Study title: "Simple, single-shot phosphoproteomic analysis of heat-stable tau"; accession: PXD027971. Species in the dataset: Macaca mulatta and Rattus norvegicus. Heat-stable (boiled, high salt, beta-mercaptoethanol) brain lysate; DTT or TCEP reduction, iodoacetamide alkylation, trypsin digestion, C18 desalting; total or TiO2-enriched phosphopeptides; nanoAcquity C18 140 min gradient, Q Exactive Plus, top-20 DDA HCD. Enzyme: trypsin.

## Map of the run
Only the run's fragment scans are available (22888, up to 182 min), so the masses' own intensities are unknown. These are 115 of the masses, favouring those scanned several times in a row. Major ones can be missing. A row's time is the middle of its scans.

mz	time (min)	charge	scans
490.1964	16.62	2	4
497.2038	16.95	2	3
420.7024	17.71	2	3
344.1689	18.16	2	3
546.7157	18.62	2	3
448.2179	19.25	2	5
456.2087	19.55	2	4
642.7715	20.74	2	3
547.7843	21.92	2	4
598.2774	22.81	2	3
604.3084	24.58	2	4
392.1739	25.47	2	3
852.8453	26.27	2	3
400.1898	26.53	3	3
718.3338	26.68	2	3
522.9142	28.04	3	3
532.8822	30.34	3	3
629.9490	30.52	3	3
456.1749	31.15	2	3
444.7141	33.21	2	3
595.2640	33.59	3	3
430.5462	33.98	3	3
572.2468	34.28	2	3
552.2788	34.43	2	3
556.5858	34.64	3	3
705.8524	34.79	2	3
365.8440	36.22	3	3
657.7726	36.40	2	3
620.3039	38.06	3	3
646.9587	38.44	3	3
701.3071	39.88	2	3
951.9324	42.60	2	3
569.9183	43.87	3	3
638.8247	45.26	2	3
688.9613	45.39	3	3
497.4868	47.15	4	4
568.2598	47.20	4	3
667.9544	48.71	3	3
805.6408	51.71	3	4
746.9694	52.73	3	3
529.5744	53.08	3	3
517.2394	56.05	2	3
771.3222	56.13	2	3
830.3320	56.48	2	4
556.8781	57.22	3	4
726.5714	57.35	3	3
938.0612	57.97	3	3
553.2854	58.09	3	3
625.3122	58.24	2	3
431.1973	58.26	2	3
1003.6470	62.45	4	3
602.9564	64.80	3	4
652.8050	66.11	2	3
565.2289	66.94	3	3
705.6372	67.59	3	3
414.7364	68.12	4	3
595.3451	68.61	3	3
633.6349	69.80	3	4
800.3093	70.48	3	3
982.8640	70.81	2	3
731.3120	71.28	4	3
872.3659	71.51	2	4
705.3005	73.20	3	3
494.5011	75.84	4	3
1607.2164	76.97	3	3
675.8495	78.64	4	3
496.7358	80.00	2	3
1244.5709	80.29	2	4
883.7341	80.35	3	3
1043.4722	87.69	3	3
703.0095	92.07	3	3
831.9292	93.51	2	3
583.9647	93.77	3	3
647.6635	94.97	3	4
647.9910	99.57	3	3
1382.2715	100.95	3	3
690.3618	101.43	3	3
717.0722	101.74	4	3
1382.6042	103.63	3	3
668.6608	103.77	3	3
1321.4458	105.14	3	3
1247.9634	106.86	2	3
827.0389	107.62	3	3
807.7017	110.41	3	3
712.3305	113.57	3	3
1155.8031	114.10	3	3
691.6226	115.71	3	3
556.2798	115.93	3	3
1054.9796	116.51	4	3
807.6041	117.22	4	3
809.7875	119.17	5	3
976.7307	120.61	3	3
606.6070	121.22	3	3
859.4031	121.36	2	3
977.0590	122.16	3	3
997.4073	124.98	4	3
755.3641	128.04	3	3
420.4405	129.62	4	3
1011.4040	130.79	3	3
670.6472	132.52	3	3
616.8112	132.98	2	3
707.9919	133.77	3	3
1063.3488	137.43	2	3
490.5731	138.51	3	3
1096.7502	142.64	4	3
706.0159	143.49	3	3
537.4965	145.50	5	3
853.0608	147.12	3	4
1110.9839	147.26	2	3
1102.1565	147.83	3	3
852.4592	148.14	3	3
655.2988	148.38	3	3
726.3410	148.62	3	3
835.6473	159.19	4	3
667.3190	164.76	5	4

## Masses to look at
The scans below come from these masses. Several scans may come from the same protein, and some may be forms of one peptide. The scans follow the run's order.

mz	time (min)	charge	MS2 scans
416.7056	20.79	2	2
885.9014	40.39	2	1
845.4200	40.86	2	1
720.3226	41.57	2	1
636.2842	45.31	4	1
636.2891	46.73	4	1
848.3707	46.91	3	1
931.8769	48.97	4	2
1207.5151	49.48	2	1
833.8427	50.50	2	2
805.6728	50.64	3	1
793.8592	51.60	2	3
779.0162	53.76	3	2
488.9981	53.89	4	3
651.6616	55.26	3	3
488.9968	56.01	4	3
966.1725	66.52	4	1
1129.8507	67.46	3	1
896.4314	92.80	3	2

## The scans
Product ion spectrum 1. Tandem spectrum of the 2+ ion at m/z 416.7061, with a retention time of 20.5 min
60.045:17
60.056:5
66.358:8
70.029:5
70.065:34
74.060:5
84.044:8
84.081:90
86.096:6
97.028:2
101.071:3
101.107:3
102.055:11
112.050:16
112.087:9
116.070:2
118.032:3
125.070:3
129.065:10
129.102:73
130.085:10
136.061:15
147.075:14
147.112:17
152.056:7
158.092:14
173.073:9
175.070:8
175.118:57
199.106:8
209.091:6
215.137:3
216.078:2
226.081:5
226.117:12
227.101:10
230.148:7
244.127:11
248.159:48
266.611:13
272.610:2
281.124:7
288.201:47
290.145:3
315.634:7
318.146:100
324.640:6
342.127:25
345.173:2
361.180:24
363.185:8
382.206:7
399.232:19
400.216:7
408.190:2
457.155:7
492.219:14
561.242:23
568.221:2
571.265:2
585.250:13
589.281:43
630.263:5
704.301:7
Annotation: 147.112: y1 +K; 248.159: y2 +T; 363.185: y3 +D; 492.219: y4 +E; 589.281: y5 +P; 704.301: y6 +D; 244.127: b2 +KD; 585.250: b5 +PED; 129.102: y1-H2O; 130.085: y1-NH3; 230.148: y2-H2O; 345.173: y3-H2O; 571.265: y5-H2O; 226.117: b2-H2O; 227.101: b2-NH3; 568.221: b5-NH3; 101.107: a1; 408.190: prec-NH3²⁺; 342.127: internal-DPE; 457.155: internal-DPED; 70.065: imm. P; 74.060: imm. T; 84.044: imm. E-H2O; 84.081: imm. K-NH3; 102.055: imm. E
Candidates:
- KDPEDTK - confident
Protein: a variant or close relative of Breast carcinoma-amplified sequence 1 homolog (Bcas1, Q3ZB98, Rattus norvegicus)

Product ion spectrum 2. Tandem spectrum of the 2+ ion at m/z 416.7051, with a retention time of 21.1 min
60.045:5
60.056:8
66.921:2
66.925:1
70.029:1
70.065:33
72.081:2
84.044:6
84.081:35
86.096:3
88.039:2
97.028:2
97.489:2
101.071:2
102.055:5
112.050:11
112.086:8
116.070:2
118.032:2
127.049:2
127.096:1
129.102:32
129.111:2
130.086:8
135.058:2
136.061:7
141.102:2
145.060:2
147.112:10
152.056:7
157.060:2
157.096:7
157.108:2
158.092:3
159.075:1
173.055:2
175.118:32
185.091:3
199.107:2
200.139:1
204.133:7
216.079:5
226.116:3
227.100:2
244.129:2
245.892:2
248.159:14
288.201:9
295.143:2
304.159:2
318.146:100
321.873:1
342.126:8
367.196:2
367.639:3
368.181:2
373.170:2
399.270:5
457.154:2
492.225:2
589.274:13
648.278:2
Same precursor as scan 1. Recurring here: that scan's b2, y1, y2, y4 and y5.
Annotation: 147.112: y1 +K; 248.159: y2 +T; 492.225: y4 +ED; 589.274: y5 +P; 295.143: y5²⁺; 244.129: b2 +KD; 129.102: y1-H2O; 130.086: y1-NH3; 226.116: b2-H2O; 227.100: b2-NH3; 70.065: imm. P; 84.044: imm. E-H2O; 84.081: imm. K-NH3; 88.039: imm. D; 102.055: imm. E
Candidates:
- KDPEDTK - probable
Protein: a variant or close relative of Breast carcinoma-amplified sequence 1 homolog (Bcas1, Q3ZB98, Rattus norvegicus)

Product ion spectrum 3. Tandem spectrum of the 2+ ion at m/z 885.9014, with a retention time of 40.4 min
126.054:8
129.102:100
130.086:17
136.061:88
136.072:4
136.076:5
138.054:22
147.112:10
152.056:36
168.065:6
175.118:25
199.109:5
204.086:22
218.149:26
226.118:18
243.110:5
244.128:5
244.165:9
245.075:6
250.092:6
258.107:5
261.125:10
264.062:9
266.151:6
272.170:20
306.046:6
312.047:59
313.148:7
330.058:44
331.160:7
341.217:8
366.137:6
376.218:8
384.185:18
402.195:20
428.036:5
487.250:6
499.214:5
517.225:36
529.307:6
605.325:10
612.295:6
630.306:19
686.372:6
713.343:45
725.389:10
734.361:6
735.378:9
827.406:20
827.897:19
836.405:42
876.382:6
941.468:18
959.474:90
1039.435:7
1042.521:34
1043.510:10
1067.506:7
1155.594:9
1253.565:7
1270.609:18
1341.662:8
Annotation: 147.112: y1 +K; 218.149: y2 +A; 376.218: y4 +GT; 605.325: y6 +TQ; 734.361: y7 +E; 959.474: y9 +PQ; 1253.565: y11 +LT[Phospho]; 331.160: b3 +SDK; 402.195: b4 +A; 517.225: b5 +D; 630.306: b6 +L; 129.102: y1-H2O; 130.086: y1-NH3; 487.250: y5-NH3; 941.468: y9-H2O; 1042.521: y10-H3PO4; 1155.594: y11-H3PO4; 1270.609: y12-H3PO4; 1341.662: y13-H3PO4; 735.378: y14-H3PO4²⁺; 313.148: b3-H2O; 384.185: b4-H2O; 499.214: b5-H2O; 612.295: b6-H2O; 713.343: b7-H3PO4; 1067.506: b10-H3PO4; 836.405: prec-H3PO4²⁺; 876.382: prec-H2O²⁺; 226.118: internal-PQ; 244.128: internal-DK; 258.107: internal-QE
Candidates:
- SDKADLT[Phospho]PQETQGTAK with an M+1 precursor - confident
Protein: Breast carcinoma-amplified sequence 1 homolog (Bcas1, Q3ZB98, Rattus norvegicus)

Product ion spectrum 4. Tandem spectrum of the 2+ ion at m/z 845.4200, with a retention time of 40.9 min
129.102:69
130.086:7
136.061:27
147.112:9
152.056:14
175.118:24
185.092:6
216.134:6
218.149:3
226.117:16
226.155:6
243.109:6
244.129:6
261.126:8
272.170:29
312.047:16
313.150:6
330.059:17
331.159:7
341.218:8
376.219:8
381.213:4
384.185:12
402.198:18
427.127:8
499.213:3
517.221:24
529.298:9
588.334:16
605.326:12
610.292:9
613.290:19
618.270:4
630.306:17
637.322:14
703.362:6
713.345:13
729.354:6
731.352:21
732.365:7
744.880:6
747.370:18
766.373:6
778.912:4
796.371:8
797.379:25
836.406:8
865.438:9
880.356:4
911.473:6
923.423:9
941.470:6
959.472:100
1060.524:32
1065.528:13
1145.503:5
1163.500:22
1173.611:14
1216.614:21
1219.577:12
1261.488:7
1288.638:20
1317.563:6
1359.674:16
Annotation: 147.112: y1 +K; 218.149: y2 +A; 376.219: y4 +GT; 605.326: y6 +TQ; 959.472: y9 +PQE; 1060.524: y10 +T; 1173.611: y11 +L; 1288.638: y12 +D; 1359.674: y13 +A; 331.159: b3 +SDK; 402.198: b4 +A; 517.221: b5 +D; 630.306: b6 +L; 731.352: b7 +T; 129.102: y1-H2O; 130.086: y1-NH3; 941.470: y9-H2O; 313.150: b3-H2O; 384.185: b4-H2O; 499.213: b5-H2O; 613.290: b6-NH3; 713.345: b7-H2O; 703.362: a7; 836.406: prec-H2O²⁺; 216.134: internal-DK-CO; 226.117: internal-PQ; 244.129: internal-DK
Candidates:
- SDKADLTPQETQGTAK - confident
Protein: Breast carcinoma-amplified sequence 1 homolog (Bcas1, Q3ZB98, Rattus norvegicus)

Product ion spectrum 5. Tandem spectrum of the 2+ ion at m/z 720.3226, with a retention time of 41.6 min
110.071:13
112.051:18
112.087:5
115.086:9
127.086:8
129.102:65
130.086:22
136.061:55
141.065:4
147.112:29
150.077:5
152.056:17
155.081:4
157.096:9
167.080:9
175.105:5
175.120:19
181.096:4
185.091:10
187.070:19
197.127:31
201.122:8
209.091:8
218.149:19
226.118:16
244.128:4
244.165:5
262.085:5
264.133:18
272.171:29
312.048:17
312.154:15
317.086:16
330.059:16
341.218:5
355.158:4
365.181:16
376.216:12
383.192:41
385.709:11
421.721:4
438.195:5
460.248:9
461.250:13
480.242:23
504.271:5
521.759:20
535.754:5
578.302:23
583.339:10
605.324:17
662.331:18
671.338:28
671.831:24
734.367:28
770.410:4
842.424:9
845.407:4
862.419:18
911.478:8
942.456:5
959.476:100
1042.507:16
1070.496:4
Against scan 4, the neutral mass is about 250.19 Da lighter. Recurring here: scan 4's y1, y2, y4, y6 and y9.
Annotation: 147.112: y1 +K; 218.149: y2 +A; 376.216: y4 +GT; 504.271: y5 +Q; 605.324: y6 +T; 734.367: y7 +E; 862.419: y8 +Q; 959.476: y9 +P; 480.242: y9²⁺; 187.070: b2 +AD; 129.102: y1-H2O; 130.086: y1-NH3; 201.122: y2-NH3; 942.456: y9-NH3; 1042.507: y10-H3PO4; 521.759: y10-H3PO4²⁺; 578.302: y11-H3PO4²⁺; 383.192: b4-H3PO4; 671.338: prec-H3PO4²⁺; 226.118: internal-PQ; 355.158: internal-PQE
Candidates:
- ADLT[Phospho]PQETQGTAK - confident
Protein: Breast carcinoma-amplified sequence 1 homolog (Bcas1, Q3ZB98, Rattus norvegicus)

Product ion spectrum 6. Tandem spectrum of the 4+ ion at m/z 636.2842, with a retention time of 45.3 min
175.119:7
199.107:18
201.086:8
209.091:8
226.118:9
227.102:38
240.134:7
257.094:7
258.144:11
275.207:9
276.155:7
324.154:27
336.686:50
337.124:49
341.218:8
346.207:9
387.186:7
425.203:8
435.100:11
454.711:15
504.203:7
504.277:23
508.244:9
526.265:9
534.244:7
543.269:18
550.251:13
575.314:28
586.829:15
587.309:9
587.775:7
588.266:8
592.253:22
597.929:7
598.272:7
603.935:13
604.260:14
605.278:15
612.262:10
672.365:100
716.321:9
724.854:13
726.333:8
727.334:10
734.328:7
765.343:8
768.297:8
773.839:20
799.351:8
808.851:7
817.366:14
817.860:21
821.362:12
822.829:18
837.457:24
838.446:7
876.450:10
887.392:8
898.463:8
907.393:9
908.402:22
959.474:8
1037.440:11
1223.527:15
Annotation: 346.207: y3 +AQK; 504.277: y5 +GT; 575.314: y6 +A; 672.365: y7 +P; 336.686: y7²⁺; 898.463: y9 +PE; 604.260: y22⁴⁺; 876.450: b8; 822.829: b14²⁺; 258.144: y2-NH3; 734.328: y14-H2O²⁺; 959.474: b9-H3PO4; 1223.527: b11-H3PO4; 612.262: b11-H3PO4²⁺; 773.839: b14-H3PO4²⁺; 226.118: internal-PAG; 324.154: internal-PPE; 526.265: internal-PAGTAQ; 550.251: internal-PPEPE
Candidates:
- KTSNSTEKT[Phospho]PS[Phospho]PPEPEPAGTAQK - possible
- KTSNS[Phospho]TEKTPS[Phospho]PPEPEPAGTAQK - unlikely
- KTS[Phospho]NSTEKTPS[Phospho]PPEPEPAGTAQK - unlikely
Too few site-determining ions to place the modification firmly.
Protein: a variant or close relative of Breast carcinoma-amplified sequence 1 homolog (Bcas1, Q3ZB98, Rattus norvegicus), if the peptide is right

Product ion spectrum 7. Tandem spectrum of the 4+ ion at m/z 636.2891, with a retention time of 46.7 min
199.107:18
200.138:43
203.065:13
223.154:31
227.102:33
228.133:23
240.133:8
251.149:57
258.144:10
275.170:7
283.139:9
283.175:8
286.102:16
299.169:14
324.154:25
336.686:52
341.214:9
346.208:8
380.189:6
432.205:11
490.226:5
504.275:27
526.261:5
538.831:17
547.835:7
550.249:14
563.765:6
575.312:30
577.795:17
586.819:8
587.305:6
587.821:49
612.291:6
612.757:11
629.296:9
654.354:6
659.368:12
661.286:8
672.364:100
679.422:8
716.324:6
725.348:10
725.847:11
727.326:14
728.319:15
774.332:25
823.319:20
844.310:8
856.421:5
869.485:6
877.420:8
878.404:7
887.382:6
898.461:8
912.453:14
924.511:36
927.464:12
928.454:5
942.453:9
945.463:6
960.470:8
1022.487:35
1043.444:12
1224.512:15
Annotation: 275.170: y2 +QK; 346.208: y3 +A; 504.275: y5 +GT; 575.312: y6 +A; 672.364: y7 +P; 336.686: y7²⁺; 898.461: y9 +PE; 258.144: y2-NH3; 654.354: y7-H2O; 299.169: b3-H2O; 324.154: internal-PPE; 526.261: internal-PAGTAQ; 550.249: internal-PPEPE
Candidates:
- KTSNSTEKT[Phospho]PS[Phospho]PPEPEPAGTAQK - unlikely
- KTS[Phospho]NSTEKTPS[Phospho]PPEPEPAGTAQK - unlikely
- KTS[Phospho]NSTEKT[Phospho]PSPPEPEPAGTAQK - unlikely
- KTSNS[Phospho]TEKTPS[Phospho]PPEPEPAGTAQK - unlikely
Too few site-determining ions to place the modification firmly.
Protein: a variant or close relative of Breast carcinoma-amplified sequence 1 homolog (Bcas1, Q3ZB98, Rattus norvegicus), if the peptide is right

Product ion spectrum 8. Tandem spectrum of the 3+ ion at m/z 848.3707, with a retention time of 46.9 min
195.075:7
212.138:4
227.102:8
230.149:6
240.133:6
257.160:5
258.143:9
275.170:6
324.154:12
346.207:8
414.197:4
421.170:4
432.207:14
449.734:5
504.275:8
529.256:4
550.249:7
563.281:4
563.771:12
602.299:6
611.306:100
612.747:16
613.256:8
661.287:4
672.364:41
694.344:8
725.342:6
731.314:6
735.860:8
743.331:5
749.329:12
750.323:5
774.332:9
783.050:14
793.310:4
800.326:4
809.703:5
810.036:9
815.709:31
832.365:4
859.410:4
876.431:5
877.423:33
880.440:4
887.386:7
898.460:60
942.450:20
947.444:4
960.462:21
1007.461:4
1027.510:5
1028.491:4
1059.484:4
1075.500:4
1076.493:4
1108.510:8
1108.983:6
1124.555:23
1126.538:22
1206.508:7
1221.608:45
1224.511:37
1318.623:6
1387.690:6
Annotation: 275.170: y2 +QK; 346.207: y3 +A; 504.275: y5 +GT; 672.364: y7 +PA; 898.460: y9 +PE; 449.734: y9²⁺; 1027.510: y10 +E; 1124.555: y11 +P; 1221.608: y12 +P; 611.306: y12²⁺; 743.331: y14²⁺ +PS[Phospho]; 230.149: b2 +KT; 432.207: b4 +SN[Deamidated]; 749.329: b7 +STE; 877.423: b8 +K; 257.160: y2-H2O; 258.143: y2-NH3; 602.299: y12-H2O²⁺; 1387.690: y14-H3PO4; 694.344: y14-H3PO4²⁺; 1007.461: y19-H3PO4²⁺; 212.138: b2-H2O; 414.197: b4-H2O; 731.314: b7-H2O; 859.410: b8-H2O; 960.462: b9-H3PO4; 529.256: b10-H3PO4²⁺; 1224.511: b11-H3PO4; 661.287: b12-H3PO4²⁺; 774.332: b14-H3PO4²⁺; 887.386: b16-H3PO4²⁺; 815.709: prec-H3PO4³⁺; 227.102: internal-PE; 324.154: internal-PPE; 550.249: internal-PPEPE
Candidates:
- KTSN[Deamidated]STEKT[Phospho]PS[Phospho]PPEPEPAGTAQK - probable
Protein: a variant or close relative of Breast carcinoma-amplified sequence 1 homolog (Bcas1, Q3ZB98, Rattus norvegicus)

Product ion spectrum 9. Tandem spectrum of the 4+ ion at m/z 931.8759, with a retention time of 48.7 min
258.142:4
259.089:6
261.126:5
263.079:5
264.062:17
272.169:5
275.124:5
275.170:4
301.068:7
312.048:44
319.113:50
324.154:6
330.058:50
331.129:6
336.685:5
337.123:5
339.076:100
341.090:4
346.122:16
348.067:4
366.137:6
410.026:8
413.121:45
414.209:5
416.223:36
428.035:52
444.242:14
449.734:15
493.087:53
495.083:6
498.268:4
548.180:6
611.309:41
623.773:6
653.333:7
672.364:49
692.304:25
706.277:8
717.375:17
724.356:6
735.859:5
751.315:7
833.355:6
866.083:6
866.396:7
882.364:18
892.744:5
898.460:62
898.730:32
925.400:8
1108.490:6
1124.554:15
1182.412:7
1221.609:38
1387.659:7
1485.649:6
Annotation: no ion series assigned
Candidates: unidentified

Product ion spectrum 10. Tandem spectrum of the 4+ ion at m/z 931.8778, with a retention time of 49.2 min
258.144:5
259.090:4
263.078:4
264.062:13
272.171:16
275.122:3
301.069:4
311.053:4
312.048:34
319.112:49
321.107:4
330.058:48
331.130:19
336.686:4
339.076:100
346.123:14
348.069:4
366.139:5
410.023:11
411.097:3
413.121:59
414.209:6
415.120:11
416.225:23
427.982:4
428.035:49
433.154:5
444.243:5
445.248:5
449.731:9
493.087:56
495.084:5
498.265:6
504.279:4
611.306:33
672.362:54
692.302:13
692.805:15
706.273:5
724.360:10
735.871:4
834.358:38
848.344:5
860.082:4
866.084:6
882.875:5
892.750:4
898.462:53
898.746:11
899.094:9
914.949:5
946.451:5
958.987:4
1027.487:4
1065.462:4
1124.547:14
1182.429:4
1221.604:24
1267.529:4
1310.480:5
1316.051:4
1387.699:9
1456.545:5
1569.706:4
Annotation: 504.279: y5; 672.362: y7 +PA; 336.686: y7²⁺; 898.462: y9 +PE; 449.731: y9²⁺; 1027.487: y10 +E; 1124.547: y11 +P; 1221.604: y12 +P; 611.306: y12²⁺; 346.123: b3 +SEE; 433.154: b4 +S; 258.144: y2-NH3; 1387.699: y14-H3PO4
Candidates:
- SEESNGKDS[Phospho]SC[Carbamidomethyl]QTSNSTEKTPS[Phospho]PPEPEPAGTAQK with an M+2 precursor - unlikely
- SEESNGKDSS[Phospho]C[Carbamidomethyl]QTSNSTEKTPS[Phospho]PPEPEPAGTAQK with an M+2 precursor - unlikely
- SEESNGKDSSC[Carbamidomethyl]QTSNSTEKT[Phospho]PS[Phospho]PPEPEPAGTAQK with an M+2 precursor - unlikely
- SEESNGKDSSC[Carbamidomethyl]QTS[Phospho]NSTEKTPS[Phospho]PPEPEPAGTAQK with an M+2 precursor - unlikely
Too few site-determining ions to place the modification firmly.
Protein: Breast carcinoma-amplified sequence 1 homolog (Bcas1, Q3ZB98, Rattus norvegicus), if the peptide is right

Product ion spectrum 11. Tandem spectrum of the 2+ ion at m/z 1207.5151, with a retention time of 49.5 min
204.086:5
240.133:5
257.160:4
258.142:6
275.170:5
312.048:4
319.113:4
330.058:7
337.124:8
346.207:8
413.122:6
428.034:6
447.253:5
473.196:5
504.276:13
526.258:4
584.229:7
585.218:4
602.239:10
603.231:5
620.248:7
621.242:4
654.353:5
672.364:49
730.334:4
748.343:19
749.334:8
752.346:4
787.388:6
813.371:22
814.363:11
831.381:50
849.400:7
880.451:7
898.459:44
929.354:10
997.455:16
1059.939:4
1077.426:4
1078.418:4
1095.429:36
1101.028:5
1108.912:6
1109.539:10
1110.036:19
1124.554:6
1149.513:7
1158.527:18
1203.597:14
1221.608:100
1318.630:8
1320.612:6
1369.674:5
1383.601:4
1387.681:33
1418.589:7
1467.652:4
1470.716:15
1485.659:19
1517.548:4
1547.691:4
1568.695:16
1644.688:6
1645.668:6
Relative to scan 8, this peptide measures about 129.07 Da lighter. Shared peaks include scan 8's y2, y3, y5, y7, y9, y11 and y12. Shifted by that mass: that scan's b7 to 620.248 (b6 here), b8 to 748.343 (b7 here).
Annotation: 275.170: y2 +QK; 346.207: y3 +A; 447.253: y4 +T; 504.276: y5 +G; 672.364: y7 +PA; 898.459: y9 +PE; 1124.554: y11 +PE; 1221.608: y12 +P; 1485.659: y14 +PS[Phospho]; 620.248: b6; 748.343: b7 +K; 929.354: b8 +T[Phospho]; 257.160: y2-H2O; 258.142: y2-NH3; 654.353: y7-H2O; 880.451: y9-H2O; 1203.597: y12-H2O; 1387.681: y14-H3PO4; 1467.652: y14-H2O; 1568.695: y15-H3PO4; 473.196: b5-H2O; 602.239: b6-H2O; 730.334: b7-H2O; 831.381: b8-H3PO4; 1095.429: b10-H3PO4; 1418.589: b13-H3PO4; 1158.527: prec-H3PO4²⁺; 526.258: internal-PAGTAQ
Candidates:
- TSNSTEKT[Phospho]PS[Phospho]PPEPEPAGTAQK - confident
Protein: Breast carcinoma-amplified sequence 1 homolog (Bcas1, Q3ZB98, Rattus norvegicus)

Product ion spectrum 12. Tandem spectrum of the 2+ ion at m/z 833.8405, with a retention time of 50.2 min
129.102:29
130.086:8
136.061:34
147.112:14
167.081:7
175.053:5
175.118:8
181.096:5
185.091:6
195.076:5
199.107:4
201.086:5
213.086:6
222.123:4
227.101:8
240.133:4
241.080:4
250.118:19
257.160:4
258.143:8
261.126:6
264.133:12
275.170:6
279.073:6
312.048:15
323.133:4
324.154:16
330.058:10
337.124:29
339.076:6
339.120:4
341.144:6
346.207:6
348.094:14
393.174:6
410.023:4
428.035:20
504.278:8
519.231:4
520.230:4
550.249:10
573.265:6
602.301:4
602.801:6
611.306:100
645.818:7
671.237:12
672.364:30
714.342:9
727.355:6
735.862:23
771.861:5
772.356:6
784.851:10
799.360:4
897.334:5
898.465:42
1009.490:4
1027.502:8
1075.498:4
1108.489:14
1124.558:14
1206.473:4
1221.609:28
Against scan 11, the neutral mass is about 747.35 Da lighter. The peaks in common include that scan's y2, y3, y5, y7, y9, y11 and y12.
Annotation: 147.112: y1 +K; 275.170: y2 +Q; 346.207: y3 +A; 504.278: y5 +GT; 672.364: y7 +PA; 898.465: y9 +PE; 1027.502: y10 +E; 1124.558: y11 +P; 1221.609: y12 +P; 611.306: y12²⁺; 279.073: b2 +T[Phospho]P; 129.102: y1-H2O; 130.086: y1-NH3; 257.160: y2-H2O; 258.143: y2-NH3; 1009.490: y10-H2O; 602.301: y12-H2O²⁺; 645.818: y13-H3PO4²⁺; 181.096: b2-H3PO4; 348.094: b3-H3PO4; 671.237: b6-H3PO4; 897.334: b8-H3PO4; 784.851: prec-H3PO4²⁺; 199.107: internal-PE-CO; 227.101: internal-PE; 324.154: internal-PPE; 550.249: internal-PPEPE; 602.801: y12-H2O²⁺ iso1
Candidates:
- T[Phospho]PS[Phospho]PPEPEPAGTAQK - confident
Protein: Breast carcinoma-amplified sequence 1 homolog (Bcas1, Q3ZB98, Rattus norvegicus)

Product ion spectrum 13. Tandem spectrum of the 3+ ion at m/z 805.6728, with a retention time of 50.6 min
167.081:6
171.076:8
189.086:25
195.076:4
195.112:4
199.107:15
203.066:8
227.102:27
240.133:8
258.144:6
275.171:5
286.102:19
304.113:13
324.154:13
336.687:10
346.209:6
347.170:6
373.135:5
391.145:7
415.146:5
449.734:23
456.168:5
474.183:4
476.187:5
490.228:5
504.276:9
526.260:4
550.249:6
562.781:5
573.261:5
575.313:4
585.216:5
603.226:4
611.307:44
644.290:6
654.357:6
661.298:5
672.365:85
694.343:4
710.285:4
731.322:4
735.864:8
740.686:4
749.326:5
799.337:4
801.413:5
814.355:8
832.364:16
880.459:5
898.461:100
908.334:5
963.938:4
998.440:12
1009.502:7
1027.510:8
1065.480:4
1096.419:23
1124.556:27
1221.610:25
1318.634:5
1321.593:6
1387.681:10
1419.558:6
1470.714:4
Relative to scan 11, the neutral mass is about 0.98 Da heavier. The peaks in common include that scan's y2, y3, y5, y7, y9, y11 and y12.
Annotation: 275.171: y2 +QK; 346.209: y3 +A; 504.276: y5 +GT; 575.313: y6 +A; 672.365: y7 +P; 336.687: y7²⁺; 801.413: y8 +E; 898.461: y9 +P; 449.734: y9²⁺; 1027.510: y10 +E; 1124.556: y11 +P; 562.781: y11²⁺; 1221.610: y12 +P; 611.307: y12²⁺; 189.086: b2 +TS; 304.113: b3 +N[Deamidated]; 258.144: y2-NH3; 654.357: y7-H2O; 1387.681: y14-H3PO4; 694.343: y14-H3PO4²⁺; 963.938: y18-H2O²⁺; 171.076: b2-H2O; 286.102: b3-H2O; 373.135: b4-H3PO4; 474.183: b5-H3PO4; 603.226: b6-H3PO4; 731.322: b7-H3PO4; 832.364: b8-H3PO4; 1096.419: b10-H3PO4; 1419.558: b13-H3PO4; 710.285: b13-H3PO4²⁺; 195.112: internal-PP; 199.107: internal-TP; 203.066: internal-SN[Deamidated]; 227.102: internal-PE; 324.154: internal-PPE; 526.260: internal-PAGTAQ; 550.249: internal-PPEPE
Candidates:
- TSN[Deamidated]S[Phospho]TEKTPS[Phospho]PPEPEPAGTAQK - probable
Protein: Breast carcinoma-amplified sequence 1 homolog (Bcas1, Q3ZB98, Rattus norvegicus)

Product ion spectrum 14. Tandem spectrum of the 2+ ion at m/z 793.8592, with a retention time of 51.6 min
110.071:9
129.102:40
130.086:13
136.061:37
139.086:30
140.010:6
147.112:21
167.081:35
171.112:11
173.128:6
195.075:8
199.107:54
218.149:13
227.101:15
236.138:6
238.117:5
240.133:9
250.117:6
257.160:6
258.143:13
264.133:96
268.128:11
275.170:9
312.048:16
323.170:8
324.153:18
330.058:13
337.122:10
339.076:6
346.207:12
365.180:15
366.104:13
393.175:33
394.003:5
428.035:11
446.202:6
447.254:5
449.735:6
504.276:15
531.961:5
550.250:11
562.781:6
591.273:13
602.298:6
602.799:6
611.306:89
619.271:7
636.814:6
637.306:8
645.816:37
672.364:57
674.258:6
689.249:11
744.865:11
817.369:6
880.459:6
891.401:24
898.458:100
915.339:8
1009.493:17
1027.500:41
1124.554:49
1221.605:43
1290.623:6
Compared with scan 12, the neutral mass is about 79.96 Da lighter. Shared peaks include that scan's y3, y5, y7, y9, y10, y11, y12 and y12²⁺. Moved by the same mass: that scan's b2 to 199.107.
Annotation: 147.112: y1 +K; 275.170: y2 +Q; 346.207: y3 +A; 447.254: y4 +T; 504.276: y5 +G; 672.364: y7 +PA; 898.458: y9 +PE; 449.735: y9²⁺; 1027.500: y10 +E; 1124.554: y11 +P; 562.781: y11²⁺; 1221.605: y12 +P; 611.306: y12²⁺; 199.107: b2 +TP; 366.104: b3 +S[Phospho]; 689.249: b6 +PPE; 915.339: b8 +PE; 129.102: y1-H2O; 130.086: y1-NH3; 257.160: y2-H2O; 258.143: y2-NH3; 1009.493: y10-H2O; 602.298: y12-H2O²⁺; 1290.623: y13-H3PO4; 645.816: y13-H3PO4²⁺; 268.128: b3-H3PO4; 365.180: b4-H3PO4; 591.273: b6-H3PO4; 817.369: b8-H3PO4; 171.112: a2; 744.865: prec-H3PO4²⁺; 227.101: internal-PE; 324.153: internal-PPE; 550.250: internal-PPEPE; 602.799: y12-H2O²⁺ iso1
Candidates:
- TPS[Phospho]PPEPEPAGTAQK - confident
Protein: Breast carcinoma-amplified sequence 1 homolog (Bcas1, Q3ZB98, Rattus norvegicus)

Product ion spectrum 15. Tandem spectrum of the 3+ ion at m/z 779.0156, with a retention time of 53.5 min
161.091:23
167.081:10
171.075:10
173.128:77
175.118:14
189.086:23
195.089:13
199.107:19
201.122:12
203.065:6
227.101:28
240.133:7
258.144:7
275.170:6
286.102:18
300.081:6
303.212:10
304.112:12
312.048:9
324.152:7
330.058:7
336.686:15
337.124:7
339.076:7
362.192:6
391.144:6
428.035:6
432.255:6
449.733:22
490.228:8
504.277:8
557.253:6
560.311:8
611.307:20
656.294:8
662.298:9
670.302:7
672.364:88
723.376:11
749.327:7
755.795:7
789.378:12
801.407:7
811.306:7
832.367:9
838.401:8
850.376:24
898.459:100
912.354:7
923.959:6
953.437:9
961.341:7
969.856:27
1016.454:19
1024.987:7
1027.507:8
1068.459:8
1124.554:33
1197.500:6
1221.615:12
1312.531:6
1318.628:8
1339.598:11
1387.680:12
Compared with scan 13, the neutral mass is about 79.97 Da lighter. The peaks in common include scan 13's y7²⁺, y8, y9, y9²⁺, y10, y11, y12 and y12²⁺.
Annotation: 275.170: y2 +QK; 504.277: y5 +GTA; 672.364: y7 +PA; 336.686: y7²⁺; 801.407: y8 +E; 898.459: y9 +P; 449.733: y9²⁺; 1027.507: y10 +E; 1124.554: y11 +P; 1221.615: y12 +P; 611.307: y12²⁺; 1016.454: y19²⁺; 189.086: b2 +TS; 304.112: b3 +N[Deamidated]; 391.144: b4 +S; 749.327: b7 +TEK; 850.376: b8 +T; 258.144: y2-NH3; 1387.680: y14-H3PO4; 923.959: y18-H3PO4²⁺; 1024.987: y20-H3PO4²⁺; 171.075: b2-H2O; 286.102: b3-H2O; 832.367: b8-H2O; 557.253: b11-H3PO4²⁺; 1339.598: b13-H3PO4; 670.302: b13-H3PO4²⁺; 161.091: a2; 199.107: internal-TP; 203.065: internal-SN[Deamidated]; 227.101: internal-PE; 324.152: internal-PPE
Candidates:
- TSN[Deamidated]STEKTPS[Phospho]PPEPEPAGTAQK - probable
Protein: Breast carcinoma-amplified sequence 1 homolog (Bcas1, Q3ZB98, Rattus norvegicus)

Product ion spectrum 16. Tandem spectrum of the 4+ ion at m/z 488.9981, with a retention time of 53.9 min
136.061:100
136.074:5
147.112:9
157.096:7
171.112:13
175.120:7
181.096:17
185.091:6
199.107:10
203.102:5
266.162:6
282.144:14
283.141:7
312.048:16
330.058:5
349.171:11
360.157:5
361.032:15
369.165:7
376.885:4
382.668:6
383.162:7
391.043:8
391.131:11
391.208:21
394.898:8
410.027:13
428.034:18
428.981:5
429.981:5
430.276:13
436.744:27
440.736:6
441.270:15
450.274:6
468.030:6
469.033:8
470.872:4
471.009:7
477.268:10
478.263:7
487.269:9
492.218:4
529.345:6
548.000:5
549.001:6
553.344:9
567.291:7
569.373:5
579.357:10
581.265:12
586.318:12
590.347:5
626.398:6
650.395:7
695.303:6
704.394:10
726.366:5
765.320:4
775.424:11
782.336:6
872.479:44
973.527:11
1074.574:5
Annotation: 147.112: y1 +K; 349.171: y3 +SD; 477.268: y4 +K; 590.347: y5 +L; 704.394: y6 +N; 775.424: y7 +A; 872.479: y8 +P; 436.744: y8²⁺; 973.527: y9 +T; 487.269: y9²⁺; 1074.574: y10 +T; 586.318: y11²⁺ +P; 266.162: b2 +HK; 581.265: b5 +DAE; 695.303: b6 +N; 782.336: b7 +S; 478.263: y9-H2O²⁺; 765.320: b7-NH3; 382.668: b7-H2O²⁺; 383.162: b7-NH3²⁺; 283.141: internal-PAN
Candidates:
- HKDAENSPTTPANLKSDK - confident
Protein: a variant or close relative of Breast carcinoma-amplified sequence 1 homolog (Bcas1, Q3ZB98, Rattus norvegicus)

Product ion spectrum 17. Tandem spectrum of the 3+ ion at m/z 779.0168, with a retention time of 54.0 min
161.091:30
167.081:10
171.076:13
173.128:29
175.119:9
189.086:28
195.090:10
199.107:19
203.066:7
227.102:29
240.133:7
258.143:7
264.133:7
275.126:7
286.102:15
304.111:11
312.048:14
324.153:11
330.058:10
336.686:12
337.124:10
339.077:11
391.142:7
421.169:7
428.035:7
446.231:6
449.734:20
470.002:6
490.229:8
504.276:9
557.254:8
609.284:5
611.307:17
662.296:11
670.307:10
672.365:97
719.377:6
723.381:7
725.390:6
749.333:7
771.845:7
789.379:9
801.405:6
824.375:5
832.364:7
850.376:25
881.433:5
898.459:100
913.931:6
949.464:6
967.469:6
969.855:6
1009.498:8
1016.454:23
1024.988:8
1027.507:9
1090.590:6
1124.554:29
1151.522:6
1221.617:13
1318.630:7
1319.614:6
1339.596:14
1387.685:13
Same precursor as scan 15. The peaks in common include scan 15's y8, y9, y9²⁺, y10, y11, y12, y12²⁺ and y19²⁺.
Annotation: 504.276: y5; 672.365: y7 +PA; 336.686: y7²⁺; 801.405: y8 +E; 898.459: y9 +P; 449.734: y9²⁺; 1027.507: y10 +E; 1124.554: y11 +P; 1221.617: y12 +P; 611.307: y12²⁺; 1016.454: y19²⁺; 189.086: b2 +TS; 304.111: b3 +N[Deamidated]; 391.142: b4 +S; 749.333: b7 +TEK; 850.376: b8 +T; 258.143: y2-NH3; 881.433: y9-NH3; 1009.498: y10-H2O; 1387.685: y14-H3PO4; 967.469: y19-H3PO4²⁺; 1024.988: y20-H3PO4²⁺; 171.076: b2-H2O; 286.102: b3-H2O; 832.364: b8-H2O; 557.254: b11-H3PO4²⁺; 1339.596: b13-H3PO4; 670.307: b13-H3PO4²⁺; 161.091: a2; 199.107: internal-TP; 203.066: internal-SN[Deamidated]; 227.102: internal-PE; 324.153: internal-PPE
Candidates:
- TSN[Deamidated]STEKTPS[Phospho]PPEPEPAGTAQK - probable
Protein: Breast carcinoma-amplified sequence 1 homolog (Bcas1, Q3ZB98, Rattus norvegicus)

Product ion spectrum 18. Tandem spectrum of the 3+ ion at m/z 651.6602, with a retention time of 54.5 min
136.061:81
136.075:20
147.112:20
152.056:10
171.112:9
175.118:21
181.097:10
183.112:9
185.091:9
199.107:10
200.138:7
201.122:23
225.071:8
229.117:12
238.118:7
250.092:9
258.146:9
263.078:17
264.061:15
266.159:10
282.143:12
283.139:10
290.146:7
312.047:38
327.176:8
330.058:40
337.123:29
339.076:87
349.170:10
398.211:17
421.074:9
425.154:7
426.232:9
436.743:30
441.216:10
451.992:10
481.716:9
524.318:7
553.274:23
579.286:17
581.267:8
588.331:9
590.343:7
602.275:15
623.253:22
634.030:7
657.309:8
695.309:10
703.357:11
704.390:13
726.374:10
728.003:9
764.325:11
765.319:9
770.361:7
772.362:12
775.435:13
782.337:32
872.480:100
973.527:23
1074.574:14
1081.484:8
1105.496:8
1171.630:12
Same neutral mass as scan 16, at another charge. Shared peaks include that scan's y3, y5, y6, y7, y8, y8²⁺, y9 and y10.
Annotation: 147.112: y1 +K; 349.170: y3 +SD; 590.343: y5 +LK; 704.390: y6 +N; 775.435: y7 +A; 872.480: y8 +P; 436.743: y8²⁺; 973.527: y9 +T; 1074.574: y10 +T; 1171.630: y11 +P; 266.159: b2 +HK; 581.267: b5 +DAE; 695.309: b6 +N; 782.337: b7 +S; 1081.484: b10 +PTT; 764.325: b7-H2O; 765.319: b7-NH3; 481.716: b9-H2O²⁺; 553.274: a5; 283.139: internal-PAN; 524.318: internal-PANLK
Candidates:
- HKDAENSPTTPANLKSDK - confident
Protein: a variant or close relative of Breast carcinoma-amplified sequence 1 homolog (Bcas1, Q3ZB98, Rattus norvegicus)

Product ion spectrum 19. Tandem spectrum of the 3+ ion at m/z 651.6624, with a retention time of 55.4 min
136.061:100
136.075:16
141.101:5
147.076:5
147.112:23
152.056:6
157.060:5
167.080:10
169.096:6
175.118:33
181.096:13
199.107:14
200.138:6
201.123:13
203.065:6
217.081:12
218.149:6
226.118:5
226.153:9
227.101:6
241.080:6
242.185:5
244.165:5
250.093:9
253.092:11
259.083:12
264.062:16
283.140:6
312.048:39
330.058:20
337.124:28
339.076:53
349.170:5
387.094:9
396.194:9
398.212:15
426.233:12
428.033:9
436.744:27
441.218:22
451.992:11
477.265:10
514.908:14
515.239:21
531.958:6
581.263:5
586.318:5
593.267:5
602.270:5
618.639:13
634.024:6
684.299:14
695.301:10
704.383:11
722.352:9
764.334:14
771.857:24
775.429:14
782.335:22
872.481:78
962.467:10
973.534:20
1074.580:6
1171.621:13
The same neutral mass as scan 16, at another charge. The peaks in common include scan 16's y4, y6, y7, y8, y8²⁺, y9, y10 and y11²⁺.
Annotation: 147.112: y1 +K; 349.170: y3 +SD; 477.265: y4 +K; 704.383: y6 +NL; 775.429: y7 +A; 872.481: y8 +P; 436.744: y8²⁺; 973.534: y9 +T; 1074.580: y10 +T; 1171.621: y11 +P; 586.318: y11²⁺; 581.263: b5; 695.301: b6 +N; 782.335: b7 +S; 764.334: b7-H2O; 283.140: internal-PAN
Candidates:
- HKDAENSPTTPANLKSDK - confident
Protein: a variant or close relative of Breast carcinoma-amplified sequence 1 homolog (Bcas1, Q3ZB98, Rattus norvegicus)

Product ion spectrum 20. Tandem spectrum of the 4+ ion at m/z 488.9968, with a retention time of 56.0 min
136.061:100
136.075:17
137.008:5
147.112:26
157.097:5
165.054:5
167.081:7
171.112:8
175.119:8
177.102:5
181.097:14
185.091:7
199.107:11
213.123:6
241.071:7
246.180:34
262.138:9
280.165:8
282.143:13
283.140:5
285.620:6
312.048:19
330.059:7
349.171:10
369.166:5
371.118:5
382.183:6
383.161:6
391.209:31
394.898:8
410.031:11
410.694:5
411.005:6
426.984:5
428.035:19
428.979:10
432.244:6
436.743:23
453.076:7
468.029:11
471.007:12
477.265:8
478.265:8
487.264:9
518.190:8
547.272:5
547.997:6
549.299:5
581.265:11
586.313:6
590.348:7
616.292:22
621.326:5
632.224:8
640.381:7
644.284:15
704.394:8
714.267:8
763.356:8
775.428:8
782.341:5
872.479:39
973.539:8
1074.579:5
Same neutral mass as scan 18, at another charge, but 2 min later. The peaks in common include scan 18's y3, y5, y6, y7, y8, y8²⁺, y9 and y10.
Annotation: 147.112: y1 +K; 262.138: y2 +D; 349.171: y3 +S; 477.265: y4 +K; 590.348: y5 +L; 704.394: y6 +N; 775.428: y7 +A; 872.479: y8 +P; 436.743: y8²⁺; 973.539: y9 +T; 487.264: y9²⁺; 1074.579: y10 +T; 586.313: y11²⁺ +P; 391.209: y11³⁺; 581.265: b5; 782.341: b7 +NS; 478.265: y9-H2O²⁺; 621.326: y12-NH3²⁺; 383.161: b7-NH3²⁺; 616.292: b12-H2O²⁺; 283.140: internal-PAN
Candidates:
- HKDAENSPTTPANLKSDK - confident
Protein: a variant or close relative of Breast carcinoma-amplified sequence 1 homolog (Bcas1, Q3ZB98, Rattus norvegicus)

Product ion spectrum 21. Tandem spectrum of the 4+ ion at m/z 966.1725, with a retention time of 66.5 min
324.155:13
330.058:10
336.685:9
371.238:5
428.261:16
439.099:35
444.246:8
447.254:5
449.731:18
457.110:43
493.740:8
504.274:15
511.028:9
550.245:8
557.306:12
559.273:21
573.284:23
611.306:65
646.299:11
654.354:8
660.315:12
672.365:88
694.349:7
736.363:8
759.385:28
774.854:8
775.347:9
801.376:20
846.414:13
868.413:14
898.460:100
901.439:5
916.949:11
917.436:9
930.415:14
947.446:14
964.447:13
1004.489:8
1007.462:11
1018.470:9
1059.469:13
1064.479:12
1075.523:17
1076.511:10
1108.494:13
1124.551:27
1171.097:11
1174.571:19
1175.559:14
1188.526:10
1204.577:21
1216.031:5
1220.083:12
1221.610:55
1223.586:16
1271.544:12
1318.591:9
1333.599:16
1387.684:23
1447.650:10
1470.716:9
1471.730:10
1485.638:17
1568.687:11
Annotation: 447.254: y4; 504.274: y5 +G; 672.365: y7 +PA; 336.685: y7²⁺; 898.460: y9 +PE; 449.731: y9²⁺; 1124.551: y11 +PE; 1221.610: y12 +P; 611.306: y12²⁺; 1485.638: y14 +PS[Phospho]; 444.246: b4; 559.273: b5 +D; 646.299: b6 +S; 759.385: b7 +L; 846.414: b8 +S; 1004.489: b10 +TG; 1075.523: b11 +A; 1204.577: b12 +E; 1333.599: b13 +E; 1447.650: b14 +N; 774.854: b15²⁺ +T; 1188.526: b22²⁺; 557.306: y6-H2O; 654.354: y7-H2O; 1387.684: y14-H3PO4; 694.349: y14-H3PO4²⁺; 1568.687: y15-H3PO4; 1007.462: y19-H3PO4²⁺; 1064.479: y20-H3PO4²⁺; 493.740: b10-H2O²⁺; 1271.544: b24-H3PO4²⁺; 324.155: internal-PPE; 550.245: internal-PPEPE
Candidates:
- SVKEDSLSTGAEENTSNSTEKT[Phospho]PS[Phospho]PPEPEPAGTAQK with an M+1 precursor - possible
- SVKEDSLSTGAEENTSNS[Phospho]TEKTPS[Phospho]PPEPEPAGTAQK with an M+1 precursor - unlikely
- SVKEDSLSTGAEENTSNST[Phospho]EKTPS[Phospho]PPEPEPAGTAQK with an M+1 precursor - unlikely
- SVKEDSLSTGAEENTSN[Deamidated]S[Phospho]TEKTPS[Phospho]PPEPEPAGTAQK - unlikely
Protein: a variant or close relative of Breast carcinoma-amplified sequence 1 homolog (Bcas1, Q3ZB98, Rattus norvegicus)

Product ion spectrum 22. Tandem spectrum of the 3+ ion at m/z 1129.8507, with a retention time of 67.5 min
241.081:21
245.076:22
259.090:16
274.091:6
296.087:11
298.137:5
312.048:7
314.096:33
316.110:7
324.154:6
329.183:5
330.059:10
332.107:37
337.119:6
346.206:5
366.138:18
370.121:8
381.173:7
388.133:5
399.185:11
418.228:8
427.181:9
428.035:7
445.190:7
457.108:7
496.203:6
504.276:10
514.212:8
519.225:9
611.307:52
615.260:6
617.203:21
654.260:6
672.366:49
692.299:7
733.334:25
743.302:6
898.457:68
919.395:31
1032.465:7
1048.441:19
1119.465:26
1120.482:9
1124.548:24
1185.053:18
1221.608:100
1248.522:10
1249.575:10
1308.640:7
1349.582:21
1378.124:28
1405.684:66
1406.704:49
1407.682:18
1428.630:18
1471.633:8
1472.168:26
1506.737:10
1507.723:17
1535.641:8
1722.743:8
Annotation: 346.206: y3 +AQK; 504.276: y5 +GT; 672.366: y7 +PA; 898.457: y9 +PE; 1124.548: y11 +PE; 1221.608: y12 +P; 611.307: y12²⁺; 1308.640: y13 +S; 1405.684: y14 +P; 1506.737: y15 +T; 1185.053: y23²⁺; 1249.575: y24²⁺ +E; 1378.124: y27²⁺ +GAE; 1472.168: y29²⁺ +ST; 245.076: b2 +ED; 332.107: b3 +S; 445.190: b4 +L; 329.183: y3-NH3; 314.096: b3-H2O; 427.181: b4-H2O; 514.212: b5-H2O; 615.260: b6-H2O; 1349.582: b26-H2O²⁺; 241.081: internal-EE-H2O; 259.090: internal-EE; 298.137: internal-EPA; 324.154: internal-PPE
Candidates:
- EDSLSTGAEEN[Deamidated]TSNSTEKTPSPPEPEPAGTAQK - possible
- EDSLSTGAEENTSN[Deamidated]STEKTPSPPEPEPAGTAQK - possible
Too few site-determining ions to place the modification firmly.
Protein: a variant or close relative of Breast carcinoma-amplified sequence 1 homolog (Bcas1, Q3ZB98, Rattus norvegicus)

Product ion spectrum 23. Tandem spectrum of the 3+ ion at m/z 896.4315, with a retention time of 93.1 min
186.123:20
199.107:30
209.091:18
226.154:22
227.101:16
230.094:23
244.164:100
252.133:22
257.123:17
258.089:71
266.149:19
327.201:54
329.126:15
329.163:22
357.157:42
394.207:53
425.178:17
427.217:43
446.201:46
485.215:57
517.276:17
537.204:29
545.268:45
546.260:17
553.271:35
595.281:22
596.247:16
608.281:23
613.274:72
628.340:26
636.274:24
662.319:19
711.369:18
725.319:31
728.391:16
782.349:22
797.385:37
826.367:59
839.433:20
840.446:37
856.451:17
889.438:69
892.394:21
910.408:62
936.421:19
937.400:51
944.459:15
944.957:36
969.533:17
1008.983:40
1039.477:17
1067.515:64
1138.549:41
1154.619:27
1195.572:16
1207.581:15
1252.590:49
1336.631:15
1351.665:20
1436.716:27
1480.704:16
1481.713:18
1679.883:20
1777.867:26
Annotation: 244.164: y2 +PK; 425.178: y3 +T[Phospho]; 553.271: y4 +K; 725.319: y6 +GD; 826.367: y7 +T; 1067.515: y9 +LQ; 1138.549: y10 +A; 1252.590: y11 +N; 1351.665: y12 +V; 1480.704: y13 +E; 1777.867: y16 +PTV; 889.438: y16²⁺; 1195.572: y21²⁺; 797.385: y21³⁺; 227.101: b2 +EP; 782.349: b7; 910.408: b8 +Q; 1207.581: b11 +PTV; 1336.631: b12 +E; 226.154: y2-H2O; 327.201: y3-H3PO4; 728.391: y7-H3PO4; 856.451: y8-H3PO4; 936.421: y8-H2O; 937.400: y8-NH3; 969.533: y9-H3PO4; 1154.619: y11-H3PO4; 1679.883: y16-H3PO4; 840.446: y16-H3PO4²⁺; 944.459: y17-H2O²⁺; 944.957: y17-NH3²⁺; 1008.983: y18-NH3²⁺; 209.091: b2-H2O; 537.204: b5-H2O; 636.274: b6-H2O; 892.394: b8-H2O; 199.107: a2; 230.094: internal-PC[Carbamidomethyl]-CO; 257.123: internal-QQ; 258.089: internal-PC[Carbamidomethyl]; 266.149: internal-PAP; 329.126: internal-APC[Carbamidomethyl]; 357.157: internal-PC[Carbamidomethyl]V; 427.217: internal-PTVE; 485.215: internal-PC[Carbamidomethyl]VQ; 613.274: internal-PC[Carbamidomethyl]VQQ; 1481.713: y13 iso1
Candidates:
- EPAPC[Carbamidomethyl]VQQPTVEVNALQTGDKT[Phospho]PK - confident
Protein: Breast carcinoma-amplified sequence 1 homolog (Bcas1, Q3ZB98, Rattus norvegicus)

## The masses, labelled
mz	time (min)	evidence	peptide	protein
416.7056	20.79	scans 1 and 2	KDPEDTK	a variant or close relative of Bcas1
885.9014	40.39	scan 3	SDKADLT[Phospho]PQETQGTAK with an M+1 precursor	Bcas1
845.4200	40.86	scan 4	SDKADLTPQETQGTAK	Bcas1
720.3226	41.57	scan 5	ADLT[Phospho]PQETQGTAK	Bcas1
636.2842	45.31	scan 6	KTSNSTEKT[Phospho]PS[Phospho]PPEPEPAGTAQK (uncertain)	a variant or close relative of Bcas1, if the peptide is right
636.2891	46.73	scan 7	KTSNSTEKT[Phospho]PS[Phospho]PPEPEPAGTAQK (only a guess)	a variant or close relative of Bcas1, if the peptide is right
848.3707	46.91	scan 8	KTSN[Deamidated]STEKT[Phospho]PS[Phospho]PPEPEPAGTAQK	a variant or close relative of Bcas1
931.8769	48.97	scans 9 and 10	SEESNGKDS[Phospho]SC[Carbamidomethyl]QTSNSTEKTPS[Phospho]PPEPEPAGTAQK with an M+2 precursor (only a guess)	Bcas1, if the peptide is right
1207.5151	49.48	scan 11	TSNSTEKT[Phospho]PS[Phospho]PPEPEPAGTAQK	Bcas1
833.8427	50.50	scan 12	T[Phospho]PS[Phospho]PPEPEPAGTAQK	Bcas1
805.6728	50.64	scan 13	TSN[Deamidated]S[Phospho]TEKTPS[Phospho]PPEPEPAGTAQK	Bcas1
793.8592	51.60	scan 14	TPS[Phospho]PPEPEPAGTAQK	Bcas1
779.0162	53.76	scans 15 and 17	TSN[Deamidated]STEKTPS[Phospho]PPEPEPAGTAQK	Bcas1
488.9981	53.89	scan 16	HKDAENSPTTPANLKSDK	a variant or close relative of Bcas1
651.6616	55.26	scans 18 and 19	HKDAENSPTTPANLKSDK	a variant or close relative of Bcas1
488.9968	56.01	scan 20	HKDAENSPTTPANLKSDK	a variant or close relative of Bcas1
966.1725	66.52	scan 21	SVKEDSLSTGAEENTSNSTEKT[Phospho]PS[Phospho]PPEPEPAGTAQK with an M+1 precursor (modification uncertain)	a variant or close relative of Bcas1
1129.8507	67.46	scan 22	EDSLSTGAEEN[Deamidated]TSNSTEKTPSPPEPEPAGTAQK (site uncertain)	a variant or close relative of Bcas1
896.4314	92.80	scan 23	EPAPC[Carbamidomethyl]VQQPTVEVNALQTGDKT[Phospho]PK	Bcas1

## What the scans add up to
- Scans 1, 2, 3, 4, 5, 8, 11, 12, 13, 14, 15, 16, 17, 18, 19, 20, 21, 22 and 23: 10 peptides of Breast carcinoma-amplified sequence 1 homolog (Bcas1, Q3ZB98, Rattus norvegicus) or of its close relatives. Scans 6, 7 and 10 may belong here too.